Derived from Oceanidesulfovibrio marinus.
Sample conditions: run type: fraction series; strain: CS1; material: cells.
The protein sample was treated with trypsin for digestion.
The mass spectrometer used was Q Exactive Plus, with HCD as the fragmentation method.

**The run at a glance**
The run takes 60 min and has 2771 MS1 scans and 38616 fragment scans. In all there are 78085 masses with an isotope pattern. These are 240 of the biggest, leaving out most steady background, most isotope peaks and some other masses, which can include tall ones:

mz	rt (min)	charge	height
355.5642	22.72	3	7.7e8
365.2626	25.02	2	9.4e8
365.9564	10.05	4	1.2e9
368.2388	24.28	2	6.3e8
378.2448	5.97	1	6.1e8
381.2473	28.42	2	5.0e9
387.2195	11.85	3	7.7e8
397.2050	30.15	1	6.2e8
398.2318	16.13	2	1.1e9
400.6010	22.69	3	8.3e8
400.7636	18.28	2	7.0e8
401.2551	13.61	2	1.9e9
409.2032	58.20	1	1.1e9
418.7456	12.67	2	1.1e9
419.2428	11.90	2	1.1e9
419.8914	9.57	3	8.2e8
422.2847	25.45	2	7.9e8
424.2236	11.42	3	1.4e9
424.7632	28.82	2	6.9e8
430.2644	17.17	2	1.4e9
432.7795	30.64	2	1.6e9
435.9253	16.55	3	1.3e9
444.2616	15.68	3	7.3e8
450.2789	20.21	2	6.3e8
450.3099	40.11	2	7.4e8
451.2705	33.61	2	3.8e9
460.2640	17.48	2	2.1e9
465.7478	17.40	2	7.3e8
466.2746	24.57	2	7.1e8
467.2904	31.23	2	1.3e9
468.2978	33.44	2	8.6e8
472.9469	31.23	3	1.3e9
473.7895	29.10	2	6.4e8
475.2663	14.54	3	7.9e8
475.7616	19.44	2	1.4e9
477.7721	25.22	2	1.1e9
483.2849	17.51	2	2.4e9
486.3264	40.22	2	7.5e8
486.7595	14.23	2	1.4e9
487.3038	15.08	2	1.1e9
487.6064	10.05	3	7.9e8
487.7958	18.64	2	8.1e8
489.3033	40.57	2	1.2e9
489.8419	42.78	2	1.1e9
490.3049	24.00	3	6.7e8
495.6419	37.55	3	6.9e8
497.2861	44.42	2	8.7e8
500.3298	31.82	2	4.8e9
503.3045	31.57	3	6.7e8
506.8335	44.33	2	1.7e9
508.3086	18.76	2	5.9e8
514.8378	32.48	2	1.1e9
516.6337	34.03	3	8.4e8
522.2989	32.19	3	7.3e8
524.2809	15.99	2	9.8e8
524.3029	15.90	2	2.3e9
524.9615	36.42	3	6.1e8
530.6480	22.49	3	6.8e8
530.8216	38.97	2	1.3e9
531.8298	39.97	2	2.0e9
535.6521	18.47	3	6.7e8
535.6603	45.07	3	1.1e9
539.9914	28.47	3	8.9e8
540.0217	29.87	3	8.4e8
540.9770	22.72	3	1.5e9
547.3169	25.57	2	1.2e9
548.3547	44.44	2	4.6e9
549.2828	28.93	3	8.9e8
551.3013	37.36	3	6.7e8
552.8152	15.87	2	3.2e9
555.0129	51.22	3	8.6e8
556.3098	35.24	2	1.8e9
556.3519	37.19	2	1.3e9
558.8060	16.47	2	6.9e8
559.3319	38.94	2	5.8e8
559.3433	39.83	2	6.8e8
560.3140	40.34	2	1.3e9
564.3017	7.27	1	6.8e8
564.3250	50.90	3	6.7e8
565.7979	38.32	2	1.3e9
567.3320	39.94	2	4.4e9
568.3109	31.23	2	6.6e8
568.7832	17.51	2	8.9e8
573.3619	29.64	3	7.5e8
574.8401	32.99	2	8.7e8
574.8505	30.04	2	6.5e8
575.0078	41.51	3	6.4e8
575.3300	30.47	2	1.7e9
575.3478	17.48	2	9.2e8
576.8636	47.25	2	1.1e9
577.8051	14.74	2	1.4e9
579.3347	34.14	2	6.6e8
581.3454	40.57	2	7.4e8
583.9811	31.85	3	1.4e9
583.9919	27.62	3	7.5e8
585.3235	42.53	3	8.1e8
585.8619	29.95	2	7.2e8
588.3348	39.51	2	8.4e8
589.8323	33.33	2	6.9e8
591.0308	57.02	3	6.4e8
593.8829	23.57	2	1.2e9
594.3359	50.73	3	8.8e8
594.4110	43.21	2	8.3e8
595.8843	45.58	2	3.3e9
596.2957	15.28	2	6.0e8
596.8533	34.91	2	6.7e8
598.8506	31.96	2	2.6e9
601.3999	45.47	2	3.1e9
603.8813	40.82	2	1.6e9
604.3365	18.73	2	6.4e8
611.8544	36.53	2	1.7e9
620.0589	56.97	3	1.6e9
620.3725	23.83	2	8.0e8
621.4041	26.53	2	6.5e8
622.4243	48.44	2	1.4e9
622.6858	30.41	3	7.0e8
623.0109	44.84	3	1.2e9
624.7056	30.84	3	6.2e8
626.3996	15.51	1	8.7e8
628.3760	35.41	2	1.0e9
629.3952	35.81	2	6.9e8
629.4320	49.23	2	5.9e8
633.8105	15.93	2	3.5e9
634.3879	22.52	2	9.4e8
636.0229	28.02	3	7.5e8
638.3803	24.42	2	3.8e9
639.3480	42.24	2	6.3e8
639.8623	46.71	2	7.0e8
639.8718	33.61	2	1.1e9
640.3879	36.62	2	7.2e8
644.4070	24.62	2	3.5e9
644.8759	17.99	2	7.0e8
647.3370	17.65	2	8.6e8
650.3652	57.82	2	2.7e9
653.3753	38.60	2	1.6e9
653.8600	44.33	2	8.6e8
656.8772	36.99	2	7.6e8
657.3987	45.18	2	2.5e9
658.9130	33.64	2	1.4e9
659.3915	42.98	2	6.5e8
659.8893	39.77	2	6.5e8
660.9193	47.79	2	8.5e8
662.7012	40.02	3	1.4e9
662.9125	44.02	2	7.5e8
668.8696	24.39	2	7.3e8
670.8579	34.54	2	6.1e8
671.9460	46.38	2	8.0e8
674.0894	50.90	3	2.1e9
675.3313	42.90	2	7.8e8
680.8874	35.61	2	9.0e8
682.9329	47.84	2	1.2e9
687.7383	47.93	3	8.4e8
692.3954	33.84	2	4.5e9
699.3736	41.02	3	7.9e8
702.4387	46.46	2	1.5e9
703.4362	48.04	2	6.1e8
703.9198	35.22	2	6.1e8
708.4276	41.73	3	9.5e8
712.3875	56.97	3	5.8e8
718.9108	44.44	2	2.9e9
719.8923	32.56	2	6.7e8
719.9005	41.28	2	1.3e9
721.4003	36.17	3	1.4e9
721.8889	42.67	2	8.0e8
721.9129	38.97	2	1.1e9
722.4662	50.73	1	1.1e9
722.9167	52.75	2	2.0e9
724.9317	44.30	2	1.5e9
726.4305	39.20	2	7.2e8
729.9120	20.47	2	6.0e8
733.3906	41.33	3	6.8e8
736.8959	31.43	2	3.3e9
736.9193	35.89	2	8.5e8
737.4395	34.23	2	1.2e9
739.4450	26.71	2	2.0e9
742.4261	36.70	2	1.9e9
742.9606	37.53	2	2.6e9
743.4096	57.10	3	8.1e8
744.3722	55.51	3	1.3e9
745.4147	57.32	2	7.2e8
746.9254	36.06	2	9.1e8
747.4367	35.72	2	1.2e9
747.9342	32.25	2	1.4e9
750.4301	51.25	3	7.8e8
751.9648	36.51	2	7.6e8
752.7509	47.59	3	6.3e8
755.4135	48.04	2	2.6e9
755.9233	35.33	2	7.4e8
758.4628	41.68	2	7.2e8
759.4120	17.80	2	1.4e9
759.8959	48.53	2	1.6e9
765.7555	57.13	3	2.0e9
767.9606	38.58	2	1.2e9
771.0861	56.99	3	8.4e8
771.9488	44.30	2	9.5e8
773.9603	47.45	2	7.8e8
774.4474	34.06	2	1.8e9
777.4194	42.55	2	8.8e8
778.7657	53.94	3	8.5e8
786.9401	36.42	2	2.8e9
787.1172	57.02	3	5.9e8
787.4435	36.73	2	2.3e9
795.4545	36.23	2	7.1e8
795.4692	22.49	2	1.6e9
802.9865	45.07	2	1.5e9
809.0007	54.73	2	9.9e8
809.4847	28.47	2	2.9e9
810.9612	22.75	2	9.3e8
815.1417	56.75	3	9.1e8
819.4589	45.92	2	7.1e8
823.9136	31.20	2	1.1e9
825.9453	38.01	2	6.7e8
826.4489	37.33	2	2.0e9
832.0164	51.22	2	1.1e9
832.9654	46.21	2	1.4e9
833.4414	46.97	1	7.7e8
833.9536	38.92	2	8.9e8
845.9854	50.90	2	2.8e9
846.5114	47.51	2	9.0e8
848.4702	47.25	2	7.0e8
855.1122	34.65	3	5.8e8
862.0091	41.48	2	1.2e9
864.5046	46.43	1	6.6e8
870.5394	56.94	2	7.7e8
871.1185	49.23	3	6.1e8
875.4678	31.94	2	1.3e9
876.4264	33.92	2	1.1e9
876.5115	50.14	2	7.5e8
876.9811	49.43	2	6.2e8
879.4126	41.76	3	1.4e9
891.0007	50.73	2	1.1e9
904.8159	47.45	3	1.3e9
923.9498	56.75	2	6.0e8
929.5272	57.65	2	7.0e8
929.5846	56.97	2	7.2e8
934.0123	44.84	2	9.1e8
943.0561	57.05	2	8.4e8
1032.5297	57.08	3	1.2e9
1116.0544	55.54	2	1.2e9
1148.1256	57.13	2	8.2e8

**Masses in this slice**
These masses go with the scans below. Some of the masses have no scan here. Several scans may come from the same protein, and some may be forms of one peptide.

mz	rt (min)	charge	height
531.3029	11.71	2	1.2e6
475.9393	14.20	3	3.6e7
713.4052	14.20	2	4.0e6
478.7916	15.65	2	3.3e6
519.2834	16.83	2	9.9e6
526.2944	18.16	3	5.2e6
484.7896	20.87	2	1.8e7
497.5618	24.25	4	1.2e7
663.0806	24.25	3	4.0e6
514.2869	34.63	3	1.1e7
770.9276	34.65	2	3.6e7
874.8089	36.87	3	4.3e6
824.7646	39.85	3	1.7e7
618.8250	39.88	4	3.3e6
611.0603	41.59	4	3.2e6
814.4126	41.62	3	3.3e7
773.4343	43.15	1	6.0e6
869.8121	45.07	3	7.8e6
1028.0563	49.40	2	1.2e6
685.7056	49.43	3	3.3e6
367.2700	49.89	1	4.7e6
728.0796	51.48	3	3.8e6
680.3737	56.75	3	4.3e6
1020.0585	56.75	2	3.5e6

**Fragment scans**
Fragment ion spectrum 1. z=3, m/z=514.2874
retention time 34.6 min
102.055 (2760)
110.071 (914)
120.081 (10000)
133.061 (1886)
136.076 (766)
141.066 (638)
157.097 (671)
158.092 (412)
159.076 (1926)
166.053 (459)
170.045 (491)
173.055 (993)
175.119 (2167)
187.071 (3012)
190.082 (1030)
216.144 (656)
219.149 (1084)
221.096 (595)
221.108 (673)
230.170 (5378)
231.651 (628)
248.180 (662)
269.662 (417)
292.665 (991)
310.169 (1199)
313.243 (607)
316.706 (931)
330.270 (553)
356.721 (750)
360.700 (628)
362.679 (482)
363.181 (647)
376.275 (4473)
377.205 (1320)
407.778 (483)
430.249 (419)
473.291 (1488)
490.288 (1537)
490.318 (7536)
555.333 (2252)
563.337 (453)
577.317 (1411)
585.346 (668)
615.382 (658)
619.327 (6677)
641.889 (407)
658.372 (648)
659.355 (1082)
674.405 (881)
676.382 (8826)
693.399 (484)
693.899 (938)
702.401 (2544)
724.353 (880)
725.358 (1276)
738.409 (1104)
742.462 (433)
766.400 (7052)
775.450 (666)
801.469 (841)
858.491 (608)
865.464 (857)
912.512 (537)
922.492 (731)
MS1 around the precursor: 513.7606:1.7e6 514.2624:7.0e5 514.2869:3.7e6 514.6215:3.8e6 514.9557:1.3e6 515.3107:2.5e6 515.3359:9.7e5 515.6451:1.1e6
Best candidate: [TMT6plex]-M[Oxidation]LEFVGENK[TMT6plex]
Estimated confidence: near certain
From: Anti-sigma factor antagonist (DQK91_04905, A0A6P1ZNU3)
Peak annotations: 102.055 (immonium E), 120.081 (immonium F), 157.097 (VG internal), 159.076 (GE-CO internal), 187.071 (GE internal), 230.170 (cleaved tag), 376.275 (y1), 377.205 (b1), 473.291 (y2-NH3), 490.288 (b2), 490.318 (y2), 555.333 (b3-CH4SO), 619.327 (b3), 658.372 (y4-H2O), 659.355 (y4-NH3), 676.382 (y4), 702.401 (b4-CH4SO), 738.409 (a4), 766.400 (b4), 775.450 (y5), 801.469 (b5-CH4SO), 858.491 (b6-CH4SO), 865.464 (b5), 922.492 (b6)

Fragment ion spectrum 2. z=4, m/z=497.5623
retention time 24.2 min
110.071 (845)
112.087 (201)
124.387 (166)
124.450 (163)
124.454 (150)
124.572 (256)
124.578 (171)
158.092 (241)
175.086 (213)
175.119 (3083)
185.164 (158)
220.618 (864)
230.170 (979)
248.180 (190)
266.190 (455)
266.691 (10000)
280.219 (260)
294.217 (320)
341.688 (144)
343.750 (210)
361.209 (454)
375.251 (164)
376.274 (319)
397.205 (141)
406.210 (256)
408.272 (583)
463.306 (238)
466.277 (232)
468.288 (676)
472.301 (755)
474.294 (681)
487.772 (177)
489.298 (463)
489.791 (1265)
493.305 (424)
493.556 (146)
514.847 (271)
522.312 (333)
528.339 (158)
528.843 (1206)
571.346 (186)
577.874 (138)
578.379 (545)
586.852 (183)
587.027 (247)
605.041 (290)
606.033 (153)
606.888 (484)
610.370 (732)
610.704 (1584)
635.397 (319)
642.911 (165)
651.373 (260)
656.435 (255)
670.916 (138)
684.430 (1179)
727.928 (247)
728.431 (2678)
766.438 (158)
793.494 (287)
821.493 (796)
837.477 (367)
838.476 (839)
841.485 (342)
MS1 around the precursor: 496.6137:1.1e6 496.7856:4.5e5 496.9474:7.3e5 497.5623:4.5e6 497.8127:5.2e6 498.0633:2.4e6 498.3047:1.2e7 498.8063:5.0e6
Best candidate: [TMT6plex]-K[TMT6plex]VEQLVGAGDK[TMT6plex]R
Estimated confidence: near certain
From: Anti-sigma factor antagonist (DQK91_04905, A0A6P1ZNU3)
Peak annotations: 112.087 (immonium R-NH3), 158.092 (y1-NH3), 175.119 (y1), 230.170 (cleaved tag), 266.691 (y2++), 294.217 (b1++), 343.750 (b2++), 408.272 (b3++), 466.277 (y7++), 472.301 (b4++), 493.305 (parent-NH3++++), 493.556 (parent-NH3++++ isotope), 528.843 (b5++), 578.379 (b6++), 586.852 (y9++), 605.041 (b11+++), 606.888 (b7++), 651.373 (y10++), 670.916 (b9++), 728.431 (b10++)

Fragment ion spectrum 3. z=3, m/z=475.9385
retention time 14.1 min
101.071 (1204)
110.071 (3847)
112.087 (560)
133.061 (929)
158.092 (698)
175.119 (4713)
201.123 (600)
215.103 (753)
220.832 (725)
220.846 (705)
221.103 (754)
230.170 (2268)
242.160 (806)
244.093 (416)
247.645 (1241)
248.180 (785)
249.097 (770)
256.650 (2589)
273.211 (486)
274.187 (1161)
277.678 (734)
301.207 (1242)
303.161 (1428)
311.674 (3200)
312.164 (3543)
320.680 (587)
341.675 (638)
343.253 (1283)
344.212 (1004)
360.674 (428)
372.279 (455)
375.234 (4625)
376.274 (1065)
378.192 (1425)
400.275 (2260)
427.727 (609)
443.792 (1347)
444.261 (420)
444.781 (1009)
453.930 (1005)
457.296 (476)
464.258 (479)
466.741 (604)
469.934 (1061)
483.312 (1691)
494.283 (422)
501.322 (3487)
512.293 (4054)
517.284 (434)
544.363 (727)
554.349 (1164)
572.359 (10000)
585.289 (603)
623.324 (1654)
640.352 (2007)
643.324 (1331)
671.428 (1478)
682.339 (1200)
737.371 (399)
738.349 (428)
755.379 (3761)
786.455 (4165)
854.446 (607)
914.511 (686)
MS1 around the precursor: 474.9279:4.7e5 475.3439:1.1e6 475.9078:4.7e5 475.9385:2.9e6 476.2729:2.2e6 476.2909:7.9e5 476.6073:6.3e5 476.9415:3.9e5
Best candidate: [TMT6plex]-AVTAVDQHTVR
Estimated confidence: near certain
From: ABC transporter substrate-binding protein (E8L03_05610, A0ABX6NCW1)
Peak annotations: 101.071 (immonium Q), 110.071 (immonium H), 112.087 (immonium R-NH3), 158.092 (y1-NH3), 175.119 (y1), 201.123 (VT internal), 215.103 (VD internal), 230.170 (cleaved tag), 244.093 (DQ internal), 247.645 (y4-H2O++), 256.650 (y4++), 273.211 (a1), 274.187 (y2), 301.207 (b1), 311.674 (y5-H2O++), 312.164 (y5-NH3++), 320.680 (y5++), 372.279 (a2), 375.234 (y3), 378.192 (y6++), 400.275 (b2), 427.727 (y7++), 469.934 (parent-H2O+++), 483.312 (b3-H2O), 494.283 (y4-H2O), 501.322 (b3), 512.293 (y4), 517.284 (b8-H2O++), 544.363 (a4), 554.349 (b4-H2O), 572.359 (b4), 623.324 (y5-NH3), 640.352 (y5), 671.428 (b5), 737.371 (y6-H2O), 738.349 (y6-NH3), 755.379 (y6), 786.455 (b6), 854.446 (y7), 914.511 (b7)

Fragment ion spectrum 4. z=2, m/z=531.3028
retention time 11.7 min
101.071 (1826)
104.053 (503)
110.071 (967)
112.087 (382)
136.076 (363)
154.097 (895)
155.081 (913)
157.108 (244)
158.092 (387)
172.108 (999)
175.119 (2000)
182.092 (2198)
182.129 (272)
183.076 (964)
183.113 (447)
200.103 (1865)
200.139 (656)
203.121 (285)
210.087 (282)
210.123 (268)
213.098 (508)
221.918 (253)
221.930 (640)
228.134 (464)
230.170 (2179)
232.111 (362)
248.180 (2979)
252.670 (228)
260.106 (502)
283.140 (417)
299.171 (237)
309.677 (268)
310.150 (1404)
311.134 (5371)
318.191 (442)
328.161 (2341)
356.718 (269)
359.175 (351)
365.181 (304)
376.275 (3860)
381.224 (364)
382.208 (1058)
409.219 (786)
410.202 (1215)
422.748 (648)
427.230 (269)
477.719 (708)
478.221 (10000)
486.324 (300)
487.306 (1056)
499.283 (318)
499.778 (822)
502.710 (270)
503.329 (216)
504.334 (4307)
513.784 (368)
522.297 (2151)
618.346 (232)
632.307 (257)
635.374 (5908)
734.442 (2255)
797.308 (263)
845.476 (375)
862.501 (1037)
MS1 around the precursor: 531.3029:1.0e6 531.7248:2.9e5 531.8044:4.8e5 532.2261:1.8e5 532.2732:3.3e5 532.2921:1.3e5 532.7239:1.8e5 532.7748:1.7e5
Best candidate: QAQVMQK[TMT6plex]
Estimated confidence: near certain
From: Nucleoid-associated protein DQK91_10165 (DQK91_10165, A0A6P1ZI40)
Peak annotations: 101.071 (a1), 104.053 (immonium M), 172.108 (a2), 182.092 (b2-H2O), 183.076 (b2-NH3), 200.103 (b2), 200.139 (QV-CO internal), 228.134 (QV internal), 230.170 (cleaved tag), 232.111 (MQ-CO internal), 260.106 (MQ internal), 299.171 (AQV internal), 310.150 (b3-H2O), 311.134 (b3-NH3), 328.161 (b3), 359.175 (QVM internal), 376.275 (y1), 409.219 (b4-H2O), 410.202 (b4-NH3), 427.230 (b4), 486.324 (y2-H2O), 487.306 (y2-NH3), 504.334 (y2), 522.297 (parent-H2O++), 618.346 (y3-NH3), 635.374 (y3), 734.442 (y4), 845.476 (y5-NH3), 862.501 (y5)

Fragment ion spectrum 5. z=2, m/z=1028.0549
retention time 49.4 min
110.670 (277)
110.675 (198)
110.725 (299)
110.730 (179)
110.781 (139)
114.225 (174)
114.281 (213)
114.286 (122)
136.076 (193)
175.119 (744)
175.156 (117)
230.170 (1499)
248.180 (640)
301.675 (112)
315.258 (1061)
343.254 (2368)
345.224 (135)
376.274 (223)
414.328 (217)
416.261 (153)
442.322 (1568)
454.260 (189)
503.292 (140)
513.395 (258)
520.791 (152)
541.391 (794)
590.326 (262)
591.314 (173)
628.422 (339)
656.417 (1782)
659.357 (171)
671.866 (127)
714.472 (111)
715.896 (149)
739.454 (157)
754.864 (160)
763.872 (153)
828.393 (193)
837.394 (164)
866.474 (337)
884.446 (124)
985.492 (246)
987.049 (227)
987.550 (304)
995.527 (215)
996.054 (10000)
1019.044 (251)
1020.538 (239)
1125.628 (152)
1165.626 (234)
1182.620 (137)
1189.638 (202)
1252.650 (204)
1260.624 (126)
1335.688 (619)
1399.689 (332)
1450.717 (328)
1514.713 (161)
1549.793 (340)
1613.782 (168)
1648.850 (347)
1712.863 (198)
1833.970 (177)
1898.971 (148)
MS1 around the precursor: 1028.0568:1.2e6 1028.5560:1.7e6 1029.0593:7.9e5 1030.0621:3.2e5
Best candidate: [TMT6plex]-IVVDM[Oxidation]SGLEYISSAGLR
Estimated confidence: near certain
From: Anti-sigma factor antagonist (DQK91_04905, A0A6P1ZNU3)
Peak annotations: 136.076 (immonium Y), 175.119 (y1), 230.170 (cleaved tag), 315.258 (a1), 343.254 (b1), 345.224 (y3), 414.328 (a2), 416.261 (y4), 442.322 (b2), 503.292 (y5), 513.395 (a3), 541.391 (b3), 590.326 (y6), 628.422 (a4), 656.417 (b4), 739.454 (b5-CH4SO), 866.474 (y8), 996.054 (parent-CH4SO++), 1019.044 (parent-H2O++), 1125.628 (b9-CH4SO), 1165.626 (y11), 1189.638 (b9), 1252.650 (y12), 1335.688 (y13-CH4SO), 1399.689 (y13), 1450.717 (y14-CH4SO), 1514.713 (y14), 1549.793 (y15-CH4SO), 1613.782 (y15), 1648.850 (y16-CH4SO), 1712.863 (y16)

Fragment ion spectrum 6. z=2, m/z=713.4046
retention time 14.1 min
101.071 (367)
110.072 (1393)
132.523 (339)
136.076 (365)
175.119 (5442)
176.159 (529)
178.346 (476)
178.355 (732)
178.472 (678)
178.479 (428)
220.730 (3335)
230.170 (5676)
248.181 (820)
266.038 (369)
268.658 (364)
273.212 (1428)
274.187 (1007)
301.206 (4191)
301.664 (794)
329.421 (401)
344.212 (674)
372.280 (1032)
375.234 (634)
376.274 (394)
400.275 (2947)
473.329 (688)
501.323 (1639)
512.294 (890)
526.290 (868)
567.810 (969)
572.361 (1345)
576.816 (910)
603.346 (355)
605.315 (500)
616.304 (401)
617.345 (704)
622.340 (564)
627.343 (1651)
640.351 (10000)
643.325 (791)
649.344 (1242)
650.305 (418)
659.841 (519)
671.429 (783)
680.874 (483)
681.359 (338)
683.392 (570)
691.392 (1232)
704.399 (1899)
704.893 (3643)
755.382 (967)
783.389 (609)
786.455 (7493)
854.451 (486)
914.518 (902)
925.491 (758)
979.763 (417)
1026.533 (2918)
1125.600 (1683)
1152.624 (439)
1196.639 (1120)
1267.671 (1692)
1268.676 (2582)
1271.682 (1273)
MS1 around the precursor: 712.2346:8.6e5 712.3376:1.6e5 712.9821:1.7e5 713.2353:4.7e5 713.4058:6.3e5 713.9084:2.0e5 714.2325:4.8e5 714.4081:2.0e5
Same neutral mass as scan 3, in a different charge state and at about the same time. The peaks in common include scan 3's b7, y1, y2, y3, y4, y5, y6 and y7.
Best candidate: [TMT6plex]-AVTAVDQHTVR
Estimated confidence: near certain
From: ABC transporter substrate-binding protein (E8L03_05610, A0ABX6NCW1)
Peak annotations: 101.071 (immonium Q), 110.072 (immonium H), 175.119 (y1), 230.170 (cleaved tag), 273.212 (a1), 274.187 (y2), 301.206 (b1), 372.280 (a2), 375.234 (y3), 400.275 (b2), 473.329 (a3), 501.323 (b3), 512.294 (y4), 526.290 (b8++), 567.810 (b9-H2O++), 572.361 (b4), 576.816 (b9++), 617.345 (b10-H2O++), 622.340 (y5-H2O), 640.351 (y5), 671.429 (b5), 704.399 (parent-H2O++), 704.893 (parent-NH3++), 755.382 (y6), 786.455 (b6), 854.451 (y7), 914.518 (b7), 925.491 (y8), 1026.533 (y9), 1125.600 (y10), 1152.624 (b9)

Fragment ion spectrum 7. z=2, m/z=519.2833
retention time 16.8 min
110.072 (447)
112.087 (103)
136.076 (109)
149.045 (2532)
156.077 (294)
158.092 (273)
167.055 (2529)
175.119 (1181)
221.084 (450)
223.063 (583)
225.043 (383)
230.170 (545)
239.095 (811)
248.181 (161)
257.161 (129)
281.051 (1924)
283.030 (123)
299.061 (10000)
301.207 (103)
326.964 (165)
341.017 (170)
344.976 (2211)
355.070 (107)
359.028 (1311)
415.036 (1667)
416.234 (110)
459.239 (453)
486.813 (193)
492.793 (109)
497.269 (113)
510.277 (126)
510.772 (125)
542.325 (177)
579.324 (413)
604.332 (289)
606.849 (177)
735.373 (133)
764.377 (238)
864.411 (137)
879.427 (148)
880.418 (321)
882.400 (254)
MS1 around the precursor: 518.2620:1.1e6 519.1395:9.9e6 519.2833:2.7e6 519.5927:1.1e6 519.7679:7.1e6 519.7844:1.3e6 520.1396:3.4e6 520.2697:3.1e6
Best candidate: [TMT6plex]-NN[Deamidated]FGTVR
Estimated confidence: toss-up
Not ruled out: [TMT6plex]-N[Deamidated]NFGTVR (long shot)
The site of the modification is ambiguous.
From: ABC transporter substrate-binding protein (E8L03_05610, A0ABX6NCW1), if the peptide is right
Peak annotations under the best match: 112.087 (immonium R-NH3), 158.092 (y1-NH3), 175.119 (y1), 230.170 (cleaved tag), 257.161 (y2-NH3), 459.239 (b2), 510.277 (parent-H2O++), 510.772 (parent-NH3++), 579.324 (y5), 764.377 (b5)

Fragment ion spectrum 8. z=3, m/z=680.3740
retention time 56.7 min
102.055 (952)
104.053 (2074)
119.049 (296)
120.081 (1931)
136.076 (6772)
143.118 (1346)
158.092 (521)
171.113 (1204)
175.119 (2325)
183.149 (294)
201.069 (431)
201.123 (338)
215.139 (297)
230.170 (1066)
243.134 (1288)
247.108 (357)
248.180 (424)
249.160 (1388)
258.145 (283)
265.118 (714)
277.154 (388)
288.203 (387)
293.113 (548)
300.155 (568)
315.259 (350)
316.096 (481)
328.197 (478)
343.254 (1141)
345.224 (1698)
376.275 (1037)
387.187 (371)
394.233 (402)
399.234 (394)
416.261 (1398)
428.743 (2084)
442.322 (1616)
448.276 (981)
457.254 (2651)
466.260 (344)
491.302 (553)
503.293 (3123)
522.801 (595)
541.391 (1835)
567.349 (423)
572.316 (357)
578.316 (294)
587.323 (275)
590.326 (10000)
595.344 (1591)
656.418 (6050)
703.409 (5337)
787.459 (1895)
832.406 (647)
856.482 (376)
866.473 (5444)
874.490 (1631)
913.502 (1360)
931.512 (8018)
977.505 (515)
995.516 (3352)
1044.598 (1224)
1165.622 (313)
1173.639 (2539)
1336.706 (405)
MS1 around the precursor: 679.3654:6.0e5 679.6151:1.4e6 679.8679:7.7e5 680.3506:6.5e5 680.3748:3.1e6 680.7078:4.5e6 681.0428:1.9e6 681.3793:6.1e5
Compared with scan 5, this peptide measures about 16.00 Da lighter. The peaks in common include that scan's b4, y1, y3, y4, y5, y6, y8 and y11. Moved by the same mass: that scan's b9 to 1173.639.
Best candidate: [TMT6plex]-IVVDMSGLEYISSAGLR
Estimated confidence: near certain
From: Anti-sigma factor antagonist (DQK91_04905, A0A6P1ZNU3)
Peak annotations: 102.055 (immonium E), 104.053 (immonium M), 136.076 (immonium Y), 143.118 (GL-CO internal), 158.092 (y1-NH3), 171.113 (GL internal), 175.119 (y1), 201.123 (IS internal), 215.139 (LE-CO internal), 230.170 (cleaved tag), 243.134 (LE internal), 249.160 (YI-CO internal), 258.145 (SGL internal), 265.118 (EY-CO internal), 277.154 (YI internal), 288.203 (y2), 293.113 (EY internal), 300.155 (GLE internal), 315.259 (a1), 328.197 (y3-NH3), 343.254 (b1), 345.224 (y3), 387.187 (SGLE internal), 399.234 (y4-NH3), 416.261 (y4), 442.322 (b2), 503.293 (y5), 541.391 (b3), 572.316 (y6-H2O), 590.326 (y6), 656.418 (b4), 703.409 (y7), 787.459 (b5), 856.482 (b6-H2O), 866.473 (y8), 874.490 (b6), 913.502 (b7-H2O), 931.512 (b7), 977.505 (y9-H2O), 995.516 (y9), 1044.598 (b8), 1165.622 (y11), 1173.639 (b9), 1336.706 (b10)

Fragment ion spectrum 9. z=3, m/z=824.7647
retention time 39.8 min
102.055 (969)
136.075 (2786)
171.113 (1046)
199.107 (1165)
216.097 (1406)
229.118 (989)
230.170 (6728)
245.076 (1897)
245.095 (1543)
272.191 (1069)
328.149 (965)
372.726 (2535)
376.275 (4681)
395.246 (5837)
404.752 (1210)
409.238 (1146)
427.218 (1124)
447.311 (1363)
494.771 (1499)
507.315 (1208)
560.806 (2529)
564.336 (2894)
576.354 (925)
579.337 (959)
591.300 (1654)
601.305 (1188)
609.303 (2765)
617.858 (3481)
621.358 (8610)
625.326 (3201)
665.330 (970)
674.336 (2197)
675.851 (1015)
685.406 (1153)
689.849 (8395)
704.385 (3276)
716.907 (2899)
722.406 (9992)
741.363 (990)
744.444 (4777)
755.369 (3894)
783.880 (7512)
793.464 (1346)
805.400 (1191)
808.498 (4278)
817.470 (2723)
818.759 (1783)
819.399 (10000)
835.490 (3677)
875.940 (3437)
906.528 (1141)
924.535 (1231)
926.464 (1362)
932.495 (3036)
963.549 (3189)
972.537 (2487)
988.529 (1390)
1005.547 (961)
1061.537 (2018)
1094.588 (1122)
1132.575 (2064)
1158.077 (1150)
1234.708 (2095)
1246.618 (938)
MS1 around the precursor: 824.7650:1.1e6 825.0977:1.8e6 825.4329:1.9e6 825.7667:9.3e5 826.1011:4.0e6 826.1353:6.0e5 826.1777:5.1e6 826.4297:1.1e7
Best candidate: [TMT6plex]-SK[TMT6plex]DMAEEEMGALTGGMK[TMT6plex]
Estimated confidence: near certain
From: Nucleoid-associated protein DQK91_10165 (DQK91_10165, A0A6P1ZI40)
Peak annotations: 102.055 (immonium E), 216.097 (TGG internal), 230.170 (cleaved tag), 376.275 (y1), 395.246 (b3++), 507.315 (y2), 560.806 (b6++), 564.336 (y3), 621.358 (y4), 625.326 (b7++), 689.849 (b8++), 722.406 (y5), 741.363 (y12++), 755.369 (b9++), 783.880 (b10++), 818.759 (parent-H2O+++), 819.399 (b11++), 835.490 (y6), 875.940 (b12++), 906.528 (y7), 926.464 (b13++), 963.549 (y8), 1094.588 (y9)

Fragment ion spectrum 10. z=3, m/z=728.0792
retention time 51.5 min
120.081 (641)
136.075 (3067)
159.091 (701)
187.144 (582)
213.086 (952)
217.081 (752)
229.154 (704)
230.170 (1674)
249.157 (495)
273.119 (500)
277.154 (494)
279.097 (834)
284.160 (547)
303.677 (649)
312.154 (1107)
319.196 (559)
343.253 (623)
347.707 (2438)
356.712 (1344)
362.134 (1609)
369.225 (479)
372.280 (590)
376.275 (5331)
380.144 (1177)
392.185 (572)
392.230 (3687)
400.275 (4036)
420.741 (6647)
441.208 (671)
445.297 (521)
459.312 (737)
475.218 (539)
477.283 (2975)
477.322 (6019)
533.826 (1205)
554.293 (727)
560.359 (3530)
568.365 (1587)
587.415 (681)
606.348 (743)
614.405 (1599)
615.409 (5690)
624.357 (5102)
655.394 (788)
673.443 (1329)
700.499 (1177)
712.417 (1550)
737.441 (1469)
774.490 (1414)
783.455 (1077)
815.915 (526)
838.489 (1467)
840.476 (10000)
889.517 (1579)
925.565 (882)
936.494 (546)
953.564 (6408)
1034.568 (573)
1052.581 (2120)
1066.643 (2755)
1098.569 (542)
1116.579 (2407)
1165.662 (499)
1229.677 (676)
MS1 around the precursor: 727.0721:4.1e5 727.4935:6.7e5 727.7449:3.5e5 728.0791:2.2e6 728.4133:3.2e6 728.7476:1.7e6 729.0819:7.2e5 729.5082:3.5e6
Best candidate: [TMT6plex]-GIPASGAGLIYDTLM[Oxidation]TK[TMT6plex]
Estimated confidence: near certain
From: ABC transporter substrate-binding protein (E8L03_05610, A0ABX6NCW1)
Peak annotations: 136.075 (immonium Y), 217.081 (DT internal), 230.170 (cleaved tag), 249.157 (IY-CO internal), 273.119 (SGAG internal), 277.154 (IY internal), 279.097 (YD internal), 303.677 (y3-H2O++), 362.134 (YDT-H2O internal), 369.225 (y4++), 372.280 (a2), 376.275 (y1), 380.144 (YDT internal), 400.275 (b2), 441.208 (PASGAG internal), 459.312 (y2-H2O), 477.322 (y2), 560.359 (y3-CH4SO), 568.365 (b4), 606.348 (y3-H2O), 624.357 (y3), 655.394 (b5), 673.443 (y4-CH4SO), 712.417 (b6), 737.441 (y4), 774.490 (y5-CH4SO), 783.455 (b7), 838.489 (y5), 840.476 (b8), 889.517 (y6-CH4SO), 925.565 (a9), 936.494 (y6-NH3), 953.564 (b9), 1052.581 (y7-CH4SO), 1066.643 (b10), 1098.569 (y7-H2O), 1116.579 (y7), 1165.662 (y8-CH4SO)

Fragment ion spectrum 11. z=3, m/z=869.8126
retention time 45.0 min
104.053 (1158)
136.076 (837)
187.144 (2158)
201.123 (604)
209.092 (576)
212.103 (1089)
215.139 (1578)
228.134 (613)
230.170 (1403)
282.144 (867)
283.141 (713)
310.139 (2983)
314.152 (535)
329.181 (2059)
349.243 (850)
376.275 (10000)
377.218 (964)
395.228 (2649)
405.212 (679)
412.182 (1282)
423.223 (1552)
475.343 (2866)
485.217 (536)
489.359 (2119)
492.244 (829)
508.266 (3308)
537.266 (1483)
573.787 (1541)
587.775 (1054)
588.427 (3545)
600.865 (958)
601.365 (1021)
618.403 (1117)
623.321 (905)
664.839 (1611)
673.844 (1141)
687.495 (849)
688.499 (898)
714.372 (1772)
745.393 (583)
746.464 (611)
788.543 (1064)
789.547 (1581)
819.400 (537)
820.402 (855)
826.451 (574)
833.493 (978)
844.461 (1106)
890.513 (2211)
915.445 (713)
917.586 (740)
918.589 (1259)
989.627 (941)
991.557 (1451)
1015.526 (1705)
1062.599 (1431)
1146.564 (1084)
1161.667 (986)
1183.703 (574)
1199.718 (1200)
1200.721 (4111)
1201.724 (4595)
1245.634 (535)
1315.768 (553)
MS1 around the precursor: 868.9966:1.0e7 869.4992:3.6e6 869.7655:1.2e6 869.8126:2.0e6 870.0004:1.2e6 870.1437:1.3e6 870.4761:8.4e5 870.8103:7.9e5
Best candidate: [TMT6plex]-EVEASVGGGMVTVVATGSQEIK[TMT6plex] selected as M+1
Estimated confidence: near certain
From: Nucleoid-associated protein DQK91_10165 (DQK91_10165, A0A6P1ZI40)
Peak annotations: 104.053 (immonium M), 230.170 (cleaved tag), 329.181 (VATG internal), 376.275 (y1), 489.359 (y2), 618.403 (y3), 745.393 (b5), 746.464 (y4), 826.451 (b6-H2O), 833.493 (y5), 844.461 (b6), 890.513 (y6), 991.557 (y7), 1015.526 (b9), 1062.599 (y8), 1146.564 (b10), 1161.667 (y9), 1245.634 (b11)

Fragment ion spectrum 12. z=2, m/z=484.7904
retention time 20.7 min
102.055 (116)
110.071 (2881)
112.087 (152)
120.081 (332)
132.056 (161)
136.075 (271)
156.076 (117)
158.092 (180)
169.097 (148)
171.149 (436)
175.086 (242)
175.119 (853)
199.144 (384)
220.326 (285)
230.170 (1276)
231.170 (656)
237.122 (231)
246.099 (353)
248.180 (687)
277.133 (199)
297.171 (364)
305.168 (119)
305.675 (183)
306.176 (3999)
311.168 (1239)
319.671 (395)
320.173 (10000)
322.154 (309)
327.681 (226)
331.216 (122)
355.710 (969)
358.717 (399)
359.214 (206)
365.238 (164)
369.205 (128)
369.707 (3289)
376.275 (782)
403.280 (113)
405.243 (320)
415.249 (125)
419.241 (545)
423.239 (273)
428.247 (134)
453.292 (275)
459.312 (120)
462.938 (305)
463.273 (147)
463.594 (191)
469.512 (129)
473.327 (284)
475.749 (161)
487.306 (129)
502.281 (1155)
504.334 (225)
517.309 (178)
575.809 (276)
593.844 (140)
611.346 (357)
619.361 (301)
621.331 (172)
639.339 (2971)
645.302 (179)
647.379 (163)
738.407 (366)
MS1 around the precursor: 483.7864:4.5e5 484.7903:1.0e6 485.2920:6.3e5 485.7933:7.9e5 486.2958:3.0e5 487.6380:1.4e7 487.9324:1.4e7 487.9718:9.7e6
Best candidate: [TMT6plex]-QGSHVVL
Estimated confidence: very likely
From: Anti-sigma factor antagonist (DQK91_04905, A0A6P1ZNU3)
Peak annotations: 110.071 (immonium H), 171.149 (VV-CO internal), 199.144 (VV internal), 230.170 (cleaved tag), 231.170 (y2), 297.171 (y6-H2O++), 306.176 (y6++), 311.168 (b4-H2O++), 320.173 (b4++), 369.707 (b5++), 415.249 (b2), 419.241 (b6++), 502.281 (b3), 611.346 (y6), 621.331 (b4-H2O), 639.339 (b4), 738.407 (b5)

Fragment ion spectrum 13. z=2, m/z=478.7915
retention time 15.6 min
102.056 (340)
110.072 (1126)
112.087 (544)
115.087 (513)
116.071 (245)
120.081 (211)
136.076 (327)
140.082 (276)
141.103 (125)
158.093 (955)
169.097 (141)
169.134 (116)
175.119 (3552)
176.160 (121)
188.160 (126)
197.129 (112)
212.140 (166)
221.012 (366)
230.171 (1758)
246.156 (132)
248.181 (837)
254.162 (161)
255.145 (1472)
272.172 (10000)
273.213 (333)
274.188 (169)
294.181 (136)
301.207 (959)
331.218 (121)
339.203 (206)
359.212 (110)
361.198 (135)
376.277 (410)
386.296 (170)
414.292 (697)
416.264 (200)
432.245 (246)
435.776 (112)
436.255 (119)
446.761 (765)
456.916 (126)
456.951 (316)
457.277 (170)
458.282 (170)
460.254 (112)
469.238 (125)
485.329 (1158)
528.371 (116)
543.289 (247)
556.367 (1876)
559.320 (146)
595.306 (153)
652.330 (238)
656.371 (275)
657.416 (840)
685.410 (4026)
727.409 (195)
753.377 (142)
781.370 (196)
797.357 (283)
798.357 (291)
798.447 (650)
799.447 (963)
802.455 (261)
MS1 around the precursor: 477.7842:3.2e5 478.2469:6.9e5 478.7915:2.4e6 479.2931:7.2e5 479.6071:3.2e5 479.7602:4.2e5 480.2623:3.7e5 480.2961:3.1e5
Best candidate: [TMT6plex]-ALAAEPR
Estimated confidence: likely
From: ABC transporter ATP-binding protein (DQK91_17240, A0A6P1ZFN0), if the peptide is right
Peak annotations: 102.056 (immonium E), 112.087 (immonium R-NH3), 158.093 (y1-NH3), 175.119 (y1), 230.171 (cleaved tag), 254.162 (y2-H2O), 255.145 (y2-NH3), 272.172 (y2), 273.213 (a1), 301.207 (b1), 386.296 (a2), 414.292 (b2), 485.329 (b3), 528.371 (a4), 543.289 (y5), 556.367 (b4), 656.371 (y6), 657.416 (a5), 685.410 (b5)

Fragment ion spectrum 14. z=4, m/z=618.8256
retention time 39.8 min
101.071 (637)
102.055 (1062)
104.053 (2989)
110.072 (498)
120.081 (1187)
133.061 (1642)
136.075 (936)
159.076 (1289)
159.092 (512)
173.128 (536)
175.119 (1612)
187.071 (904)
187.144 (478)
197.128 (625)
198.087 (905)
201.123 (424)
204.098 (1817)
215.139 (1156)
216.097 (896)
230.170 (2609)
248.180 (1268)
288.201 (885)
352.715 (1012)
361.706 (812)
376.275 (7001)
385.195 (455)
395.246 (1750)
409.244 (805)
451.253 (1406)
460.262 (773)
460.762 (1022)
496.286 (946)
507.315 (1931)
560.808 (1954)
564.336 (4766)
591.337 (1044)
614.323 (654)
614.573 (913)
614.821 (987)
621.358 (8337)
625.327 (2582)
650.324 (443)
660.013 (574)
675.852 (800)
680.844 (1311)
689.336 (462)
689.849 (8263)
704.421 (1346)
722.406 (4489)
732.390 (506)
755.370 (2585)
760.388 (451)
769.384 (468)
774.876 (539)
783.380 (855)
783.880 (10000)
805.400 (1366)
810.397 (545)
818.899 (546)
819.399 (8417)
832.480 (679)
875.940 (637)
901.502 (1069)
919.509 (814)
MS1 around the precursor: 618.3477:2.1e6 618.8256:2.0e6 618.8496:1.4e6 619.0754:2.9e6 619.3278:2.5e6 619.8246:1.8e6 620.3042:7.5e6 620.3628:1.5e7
Same neutral mass as scan 9, in a different charge state and at about the same time. Recurring here: scan 9's b10++, b11++, b12++, y1, y2, y3, y4 and y5.
Best candidate: [TMT6plex]-SK[TMT6plex]DMAEEEMGALTGGMK[TMT6plex]
Estimated confidence: near certain
From: Nucleoid-associated protein DQK91_10165 (DQK91_10165, A0A6P1ZI40)
Peak annotations: 102.055 (immonium E), 104.053 (immonium M), 159.076 (TG internal), 187.144 (LT-CO internal), 197.128 (LT-H2O internal), 198.087 (TGG-H2O internal), 215.139 (LT internal), 216.097 (TGG internal), 230.170 (cleaved tag), 361.706 (y5++), 376.275 (y1), 395.246 (b3++), 409.244 (y6-H2O++), 460.762 (b4++), 496.286 (b5++), 507.315 (y2), 560.808 (b6++), 564.336 (y3), 614.323 (parent-H2O++++), 614.573 (parent-H2O++++ isotope), 614.821 (parent-H2O++++ 2nd isotope), 621.358 (y4), 625.327 (b7++), 680.844 (b8-H2O++), 689.849 (b8++), 722.406 (y5), 755.370 (b9++), 774.876 (b10-H2O++), 783.880 (b10++), 810.397 (b11-H2O++), 819.399 (b11++), 875.940 (b12++)

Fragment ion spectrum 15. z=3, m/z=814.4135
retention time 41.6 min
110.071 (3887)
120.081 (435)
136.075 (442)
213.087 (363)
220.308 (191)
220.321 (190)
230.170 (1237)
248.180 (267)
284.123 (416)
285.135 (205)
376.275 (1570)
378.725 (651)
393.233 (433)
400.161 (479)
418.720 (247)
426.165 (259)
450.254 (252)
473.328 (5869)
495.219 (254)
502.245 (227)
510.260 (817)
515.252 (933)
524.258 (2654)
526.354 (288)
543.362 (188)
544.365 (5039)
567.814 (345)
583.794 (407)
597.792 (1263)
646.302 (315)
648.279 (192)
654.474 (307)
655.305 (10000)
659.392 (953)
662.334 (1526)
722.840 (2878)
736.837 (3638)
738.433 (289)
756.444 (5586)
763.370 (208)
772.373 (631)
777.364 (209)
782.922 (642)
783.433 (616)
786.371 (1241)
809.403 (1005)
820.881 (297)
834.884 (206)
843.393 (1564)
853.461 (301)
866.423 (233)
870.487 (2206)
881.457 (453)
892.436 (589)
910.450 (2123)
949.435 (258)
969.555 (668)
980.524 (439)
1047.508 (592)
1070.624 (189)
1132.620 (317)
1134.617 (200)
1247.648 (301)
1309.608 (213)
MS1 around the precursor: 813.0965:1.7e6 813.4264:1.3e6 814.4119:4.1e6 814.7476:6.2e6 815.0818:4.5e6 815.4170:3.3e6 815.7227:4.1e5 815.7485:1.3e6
Best candidate: [TMT6plex]-YGPDFTHFDYVNPDAPK[TMT6plex]
Estimated confidence: near certain
From: ABC transporter substrate-binding protein (E8L03_05610, A0ABX6NCW1)
Peak annotations: 110.071 (immonium H), 120.081 (immonium F), 136.075 (immonium Y), 213.087 (PD internal), 230.170 (cleaved tag), 284.123 (PDA internal), 285.135 (HF internal), 376.275 (y1), 378.725 (y5++), 393.233 (b1), 400.161 (HFD internal), 426.165 (FDY internal), 450.254 (b2), 473.328 (y2), 515.252 (b7-H2O++), 524.258 (b7++), 526.354 (y3-H2O), 544.365 (y3), 597.792 (b8++), 646.302 (b9-H2O++), 655.305 (b9++), 659.392 (y4), 662.334 (b4), 736.837 (b10++), 738.433 (y5-H2O), 756.444 (y5), 777.364 (b11-H2O++), 786.371 (b11++), 809.403 (b5), 834.884 (b12-NH3++), 843.393 (b12++), 853.461 (y6-NH3), 870.487 (y6), 892.436 (b6-H2O), 910.450 (b6), 949.435 (b14++), 969.555 (y7), 1047.508 (b7), 1132.620 (y8), 1247.648 (y9), 1309.608 (b9)

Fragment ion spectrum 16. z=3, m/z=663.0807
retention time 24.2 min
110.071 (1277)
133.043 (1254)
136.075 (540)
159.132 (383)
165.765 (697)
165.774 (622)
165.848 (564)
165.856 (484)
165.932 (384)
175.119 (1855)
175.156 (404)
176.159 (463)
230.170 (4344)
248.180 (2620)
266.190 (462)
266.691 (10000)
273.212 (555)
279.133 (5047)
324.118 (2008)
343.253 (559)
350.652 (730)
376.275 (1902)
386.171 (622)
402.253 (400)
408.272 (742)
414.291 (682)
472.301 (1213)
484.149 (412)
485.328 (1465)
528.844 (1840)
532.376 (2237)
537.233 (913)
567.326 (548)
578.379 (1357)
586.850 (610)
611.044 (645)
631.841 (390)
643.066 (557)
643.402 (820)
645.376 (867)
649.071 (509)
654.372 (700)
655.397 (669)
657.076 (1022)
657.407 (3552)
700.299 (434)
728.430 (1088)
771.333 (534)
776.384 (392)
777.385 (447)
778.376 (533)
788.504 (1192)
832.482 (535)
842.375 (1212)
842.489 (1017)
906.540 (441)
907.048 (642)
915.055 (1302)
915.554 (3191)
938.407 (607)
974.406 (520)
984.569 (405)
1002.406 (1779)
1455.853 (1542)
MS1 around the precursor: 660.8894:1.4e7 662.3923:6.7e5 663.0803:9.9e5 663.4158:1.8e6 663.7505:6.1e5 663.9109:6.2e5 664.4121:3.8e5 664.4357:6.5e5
Same neutral mass as scan 2, in a different charge state and at about the same time. The peaks in common include that scan's b3++, b4++, b5++, b6++, b10++, y1, y2++ and y9++.
Best candidate: [TMT6plex]-K[TMT6plex]VEQLVGAGDK[TMT6plex]R
Estimated confidence: near certain
From: Anti-sigma factor antagonist (DQK91_04905, A0A6P1ZNU3)
Peak annotations: 175.119 (y1), 230.170 (cleaved tag), 266.691 (y2++), 408.272 (b3++), 472.301 (b4++), 528.844 (b5++), 532.376 (y2), 578.379 (b6++), 586.850 (y9++), 657.076 (parent-H2O+++), 657.407 (parent-NH3+++), 728.430 (b10++), 832.482 (y6), 1455.853 (b10)

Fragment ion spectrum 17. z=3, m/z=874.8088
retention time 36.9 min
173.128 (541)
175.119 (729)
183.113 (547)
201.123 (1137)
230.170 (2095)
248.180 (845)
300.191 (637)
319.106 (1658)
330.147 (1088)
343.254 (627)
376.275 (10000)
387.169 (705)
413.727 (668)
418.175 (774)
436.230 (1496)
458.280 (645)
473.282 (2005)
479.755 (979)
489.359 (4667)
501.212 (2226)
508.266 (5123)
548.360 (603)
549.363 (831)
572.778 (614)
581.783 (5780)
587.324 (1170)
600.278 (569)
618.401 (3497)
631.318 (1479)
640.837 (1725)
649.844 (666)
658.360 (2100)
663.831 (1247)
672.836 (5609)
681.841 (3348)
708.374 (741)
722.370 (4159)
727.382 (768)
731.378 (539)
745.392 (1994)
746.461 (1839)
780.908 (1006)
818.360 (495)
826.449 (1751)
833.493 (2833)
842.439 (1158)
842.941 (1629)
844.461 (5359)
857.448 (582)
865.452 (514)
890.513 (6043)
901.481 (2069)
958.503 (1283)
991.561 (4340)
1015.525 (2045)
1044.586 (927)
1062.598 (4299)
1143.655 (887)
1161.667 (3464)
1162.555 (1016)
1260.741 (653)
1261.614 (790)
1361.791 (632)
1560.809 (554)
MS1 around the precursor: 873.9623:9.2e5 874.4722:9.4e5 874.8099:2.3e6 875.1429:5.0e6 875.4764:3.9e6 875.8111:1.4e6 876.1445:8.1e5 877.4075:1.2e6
Best candidate: [TMT6plex]-EVEASVGGGM[Oxidation]VTVVATGSQEIK[TMT6plex]
Estimated confidence: near certain
From: Nucleoid-associated protein DQK91_10165 (DQK91_10165, A0A6P1ZI40)
Peak annotations: 173.128 (VT-CO internal), 183.113 (VT-H2O internal), 201.123 (VT internal), 230.170 (cleaved tag), 300.191 (VTV internal), 319.106 (GGGM[Oxidation] internal), 376.275 (y1), 458.280 (b2), 489.359 (y2), 587.324 (b3), 618.401 (y3), 658.360 (b4), 727.382 (b5-H2O), 745.392 (b5), 746.461 (y4), 826.449 (b6-H2O), 833.493 (y5), 844.461 (b6), 890.513 (y6), 901.481 (b7), 958.503 (b8), 991.561 (y7), 1015.525 (b9), 1044.586 (y8-H2O), 1062.598 (y8), 1143.655 (y9-H2O), 1161.667 (y9), 1162.555 (b10), 1260.741 (y10), 1361.791 (y11), 1560.809 (b14)

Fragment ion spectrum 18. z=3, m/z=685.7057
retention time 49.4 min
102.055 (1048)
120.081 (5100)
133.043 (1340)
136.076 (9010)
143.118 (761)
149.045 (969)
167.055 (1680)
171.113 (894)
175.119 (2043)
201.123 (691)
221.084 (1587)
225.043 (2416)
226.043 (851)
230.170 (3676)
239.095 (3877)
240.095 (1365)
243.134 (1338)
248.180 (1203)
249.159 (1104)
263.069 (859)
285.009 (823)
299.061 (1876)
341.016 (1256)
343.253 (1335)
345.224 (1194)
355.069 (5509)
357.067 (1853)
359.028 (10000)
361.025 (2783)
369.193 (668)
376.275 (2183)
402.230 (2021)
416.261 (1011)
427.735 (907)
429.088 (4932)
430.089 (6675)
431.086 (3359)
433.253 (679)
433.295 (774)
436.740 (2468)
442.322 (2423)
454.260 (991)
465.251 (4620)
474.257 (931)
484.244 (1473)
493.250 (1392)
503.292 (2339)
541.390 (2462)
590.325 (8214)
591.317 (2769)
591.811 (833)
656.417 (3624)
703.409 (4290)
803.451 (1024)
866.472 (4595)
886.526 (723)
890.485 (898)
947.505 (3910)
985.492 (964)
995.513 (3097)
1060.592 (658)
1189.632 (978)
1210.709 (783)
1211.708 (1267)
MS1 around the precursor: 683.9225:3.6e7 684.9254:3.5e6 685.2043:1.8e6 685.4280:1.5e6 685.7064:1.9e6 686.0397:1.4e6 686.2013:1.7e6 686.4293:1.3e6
Same neutral mass as scan 5, at another charge and at about the same time. Shared peaks include that scan's b4, b9, y1, y3, y4, y5, y6 and y8.
Best candidate: [TMT6plex]-IVVDM[Oxidation]SGLEYISSAGLR
Estimated confidence: near certain
From: Anti-sigma factor antagonist (DQK91_04905, A0A6P1ZNU3)
Peak annotations: 102.055 (immonium E), 136.076 (immonium Y), 175.119 (y1), 230.170 (cleaved tag), 343.253 (b1), 345.224 (y3), 416.261 (y4), 442.322 (b2), 503.292 (y5), 541.390 (b3), 590.325 (y6), 656.417 (b4), 703.409 (y7), 803.451 (b5), 866.472 (y8), 890.485 (b6), 947.505 (b7), 995.513 (y9), 1060.592 (b8), 1189.632 (b9)

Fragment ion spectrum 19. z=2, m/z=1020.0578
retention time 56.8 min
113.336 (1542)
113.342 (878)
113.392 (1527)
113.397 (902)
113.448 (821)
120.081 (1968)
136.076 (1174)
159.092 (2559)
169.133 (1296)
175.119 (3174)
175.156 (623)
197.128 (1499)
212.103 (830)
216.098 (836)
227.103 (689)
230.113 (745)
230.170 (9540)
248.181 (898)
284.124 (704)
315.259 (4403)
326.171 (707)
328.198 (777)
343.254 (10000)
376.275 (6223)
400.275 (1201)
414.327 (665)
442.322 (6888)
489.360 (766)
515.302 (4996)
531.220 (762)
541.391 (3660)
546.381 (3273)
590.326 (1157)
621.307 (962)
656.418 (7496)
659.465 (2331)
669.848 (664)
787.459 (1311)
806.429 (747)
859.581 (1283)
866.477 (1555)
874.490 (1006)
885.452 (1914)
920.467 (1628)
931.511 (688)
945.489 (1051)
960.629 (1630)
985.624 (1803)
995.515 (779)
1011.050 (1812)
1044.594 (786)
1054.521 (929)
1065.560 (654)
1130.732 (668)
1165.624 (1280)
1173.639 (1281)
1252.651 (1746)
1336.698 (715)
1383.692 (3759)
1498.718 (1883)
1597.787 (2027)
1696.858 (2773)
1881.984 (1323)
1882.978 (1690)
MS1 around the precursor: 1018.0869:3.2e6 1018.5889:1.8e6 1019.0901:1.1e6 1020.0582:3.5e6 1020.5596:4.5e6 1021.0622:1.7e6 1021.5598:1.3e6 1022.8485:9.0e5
Same neutral mass as scan 8, at another charge and at about the same time. Recurring here: scan 8's b8, b9, b10, y1, y6, y8, y9 and y11.
Best candidate: [TMT6plex]-IVVDMSGLEYISSAGLR
Estimated confidence: near certain
From: Anti-sigma factor antagonist (DQK91_04905, A0A6P1ZNU3)
Peak annotations: 136.076 (immonium Y), 175.119 (y1), 216.098 (SAG internal), 230.170 (cleaved tag), 315.259 (a1), 328.198 (y3-NH3), 343.254 (b1), 414.327 (a2), 442.322 (b2), 541.391 (b3), 590.326 (y6), 656.418 (b4), 787.459 (b5), 866.477 (y8), 874.490 (b6), 931.511 (b7), 995.515 (y9), 1011.050 (parent-H2O++), 1044.594 (b8), 1165.624 (y11), 1173.639 (b9), 1252.651 (y12), 1336.698 (b10), 1383.692 (y13), 1498.718 (y14), 1597.787 (y15), 1696.858 (y16)

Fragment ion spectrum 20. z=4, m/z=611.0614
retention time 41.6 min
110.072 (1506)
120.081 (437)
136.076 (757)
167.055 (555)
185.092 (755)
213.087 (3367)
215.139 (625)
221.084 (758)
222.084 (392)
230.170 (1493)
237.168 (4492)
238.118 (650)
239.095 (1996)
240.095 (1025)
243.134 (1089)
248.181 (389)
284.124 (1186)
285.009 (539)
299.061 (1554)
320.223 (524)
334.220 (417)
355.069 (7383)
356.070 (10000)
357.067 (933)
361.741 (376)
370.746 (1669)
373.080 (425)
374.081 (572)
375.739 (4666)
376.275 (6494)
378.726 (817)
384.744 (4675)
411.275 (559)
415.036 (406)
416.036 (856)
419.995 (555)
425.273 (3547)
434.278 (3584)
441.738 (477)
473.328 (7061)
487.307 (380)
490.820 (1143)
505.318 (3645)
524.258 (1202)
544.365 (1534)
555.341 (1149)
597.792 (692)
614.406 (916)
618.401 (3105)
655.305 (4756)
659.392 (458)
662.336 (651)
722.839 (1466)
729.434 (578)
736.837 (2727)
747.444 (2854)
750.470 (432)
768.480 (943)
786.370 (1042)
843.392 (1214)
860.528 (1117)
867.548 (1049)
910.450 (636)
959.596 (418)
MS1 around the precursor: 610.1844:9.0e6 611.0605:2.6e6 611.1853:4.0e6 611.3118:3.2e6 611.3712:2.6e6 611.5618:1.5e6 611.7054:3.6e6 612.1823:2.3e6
The same neutral mass as scan 15, in a different charge state and at about the same time. Recurring here: that scan's b10++, b11++, b12++, y1, y2, y3, y4 and y5++.
Best candidate: [TMT6plex]-YGPDFTHFDYVNPDAPK[TMT6plex]
Estimated confidence: near certain
From: ABC transporter substrate-binding protein (E8L03_05610, A0ABX6NCW1)
Peak annotations: 110.072 (immonium H), 120.081 (immonium F), 136.076 (immonium Y), 230.170 (cleaved tag), 237.168 (y2++), 284.124 (PDA internal), 376.275 (y1), 378.726 (y5++), 473.328 (y2), 524.258 (b7++), 544.365 (y3), 597.792 (b8++), 655.305 (b9++), 659.392 (y4), 662.336 (b4), 736.837 (b10++), 786.370 (b11++), 843.392 (b12++), 910.450 (b6)

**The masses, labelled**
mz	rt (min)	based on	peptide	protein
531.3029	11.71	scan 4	QAQVMQK[TMT6plex]	Nucleoid-associated protein DQK91_10165 (A0A6P1ZI40)
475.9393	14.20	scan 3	[TMT6plex]-AVTAVDQHTVR	ABC transporter substrate-binding protein (A0ABX6NCW1)
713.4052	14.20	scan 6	[TMT6plex]-AVTAVDQHTVR	ABC transporter substrate-binding protein (A0ABX6NCW1)
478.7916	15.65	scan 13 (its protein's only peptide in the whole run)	[TMT6plex]-ALAAEPR (uncertain)	ABC transporter ATP-binding protein (A0A6P1ZFN0), if the peptide is right (rests on one peptide)
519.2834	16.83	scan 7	[TMT6plex]-NN[Deamidated]FGTVR (only a guess)	ABC transporter substrate-binding protein (A0ABX6NCW1), if the peptide is right
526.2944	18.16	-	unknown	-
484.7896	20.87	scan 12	[TMT6plex]-QGSHVVL	Anti-sigma factor antagonist (A0A6P1ZNU3)
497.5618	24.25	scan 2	[TMT6plex]-K[TMT6plex]VEQLVGAGDK[TMT6plex]R	Anti-sigma factor antagonist (A0A6P1ZNU3)
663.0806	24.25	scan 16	[TMT6plex]-K[TMT6plex]VEQLVGAGDK[TMT6plex]R	Anti-sigma factor antagonist (A0A6P1ZNU3)
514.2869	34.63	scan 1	[TMT6plex]-M[Oxidation]LEFVGENK[TMT6plex]	Anti-sigma factor antagonist (A0A6P1ZNU3)
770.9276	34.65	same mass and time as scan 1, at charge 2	[TMT6plex]-M[Oxidation]LEFVGENK[TMT6plex]	Anti-sigma factor antagonist (A0A6P1ZNU3)
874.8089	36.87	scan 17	[TMT6plex]-EVEASVGGGM[Oxidation]VTVVATGSQEIK[TMT6plex]	Nucleoid-associated protein DQK91_10165 (A0A6P1ZI40)
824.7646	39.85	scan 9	[TMT6plex]-SK[TMT6plex]DMAEEEMGALTGGMK[TMT6plex]	Nucleoid-associated protein DQK91_10165 (A0A6P1ZI40)
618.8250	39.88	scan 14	[TMT6plex]-SK[TMT6plex]DMAEEEMGALTGGMK[TMT6plex]	Nucleoid-associated protein DQK91_10165 (A0A6P1ZI40)
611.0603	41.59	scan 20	[TMT6plex]-YGPDFTHFDYVNPDAPK[TMT6plex]	ABC transporter substrate-binding protein (A0ABX6NCW1)
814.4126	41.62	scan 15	[TMT6plex]-YGPDFTHFDYVNPDAPK[TMT6plex]	ABC transporter substrate-binding protein (A0ABX6NCW1)
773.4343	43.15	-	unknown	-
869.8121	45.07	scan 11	[TMT6plex]-EVEASVGGGMVTVVATGSQEIK[TMT6plex] selected as M+1	Nucleoid-associated protein DQK91_10165 (A0A6P1ZI40)
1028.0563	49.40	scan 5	[TMT6plex]-IVVDM[Oxidation]SGLEYISSAGLR	Anti-sigma factor antagonist (A0A6P1ZNU3)
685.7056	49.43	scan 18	[TMT6plex]-IVVDM[Oxidation]SGLEYISSAGLR	Anti-sigma factor antagonist (A0A6P1ZNU3)
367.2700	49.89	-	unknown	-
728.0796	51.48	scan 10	[TMT6plex]-GIPASGAGLIYDTLM[Oxidation]TK[TMT6plex]	ABC transporter substrate-binding protein (A0ABX6NCW1)
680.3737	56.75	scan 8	[TMT6plex]-IVVDMSGLEYISSAGLR	Anti-sigma factor antagonist (A0A6P1ZNU3)
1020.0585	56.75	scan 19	[TMT6plex]-IVVDMSGLEYISSAGLR	Anti-sigma factor antagonist (A0A6P1ZNU3)

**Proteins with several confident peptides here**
- Scans 1, 2, 5, 8, 12, 16, 18 and 19: 4 peptides of Anti-sigma factor antagonist (DQK91_04905, A0A6P1ZNU3). These scans cover residues 1-16 and 33-61 of its 111 residues.
- Scans 3, 6, 10, 15 and 20: 3 peptides of ABC transporter substrate-binding protein (E8L03_05610, A0ABX6NCW1). These scans cover residues 40-56, 78-94 and 164-174 of its 607 residues. Scan 7 may belong here too.
- Scans 4, 9, 11, 14 and 17: 3 peptides of Nucleoid-associated protein DQK91_10165 (DQK91_10165, A0A6P1ZI40). These scans cover residues 10-16, 29-50 and 82-98 of its 103 residues.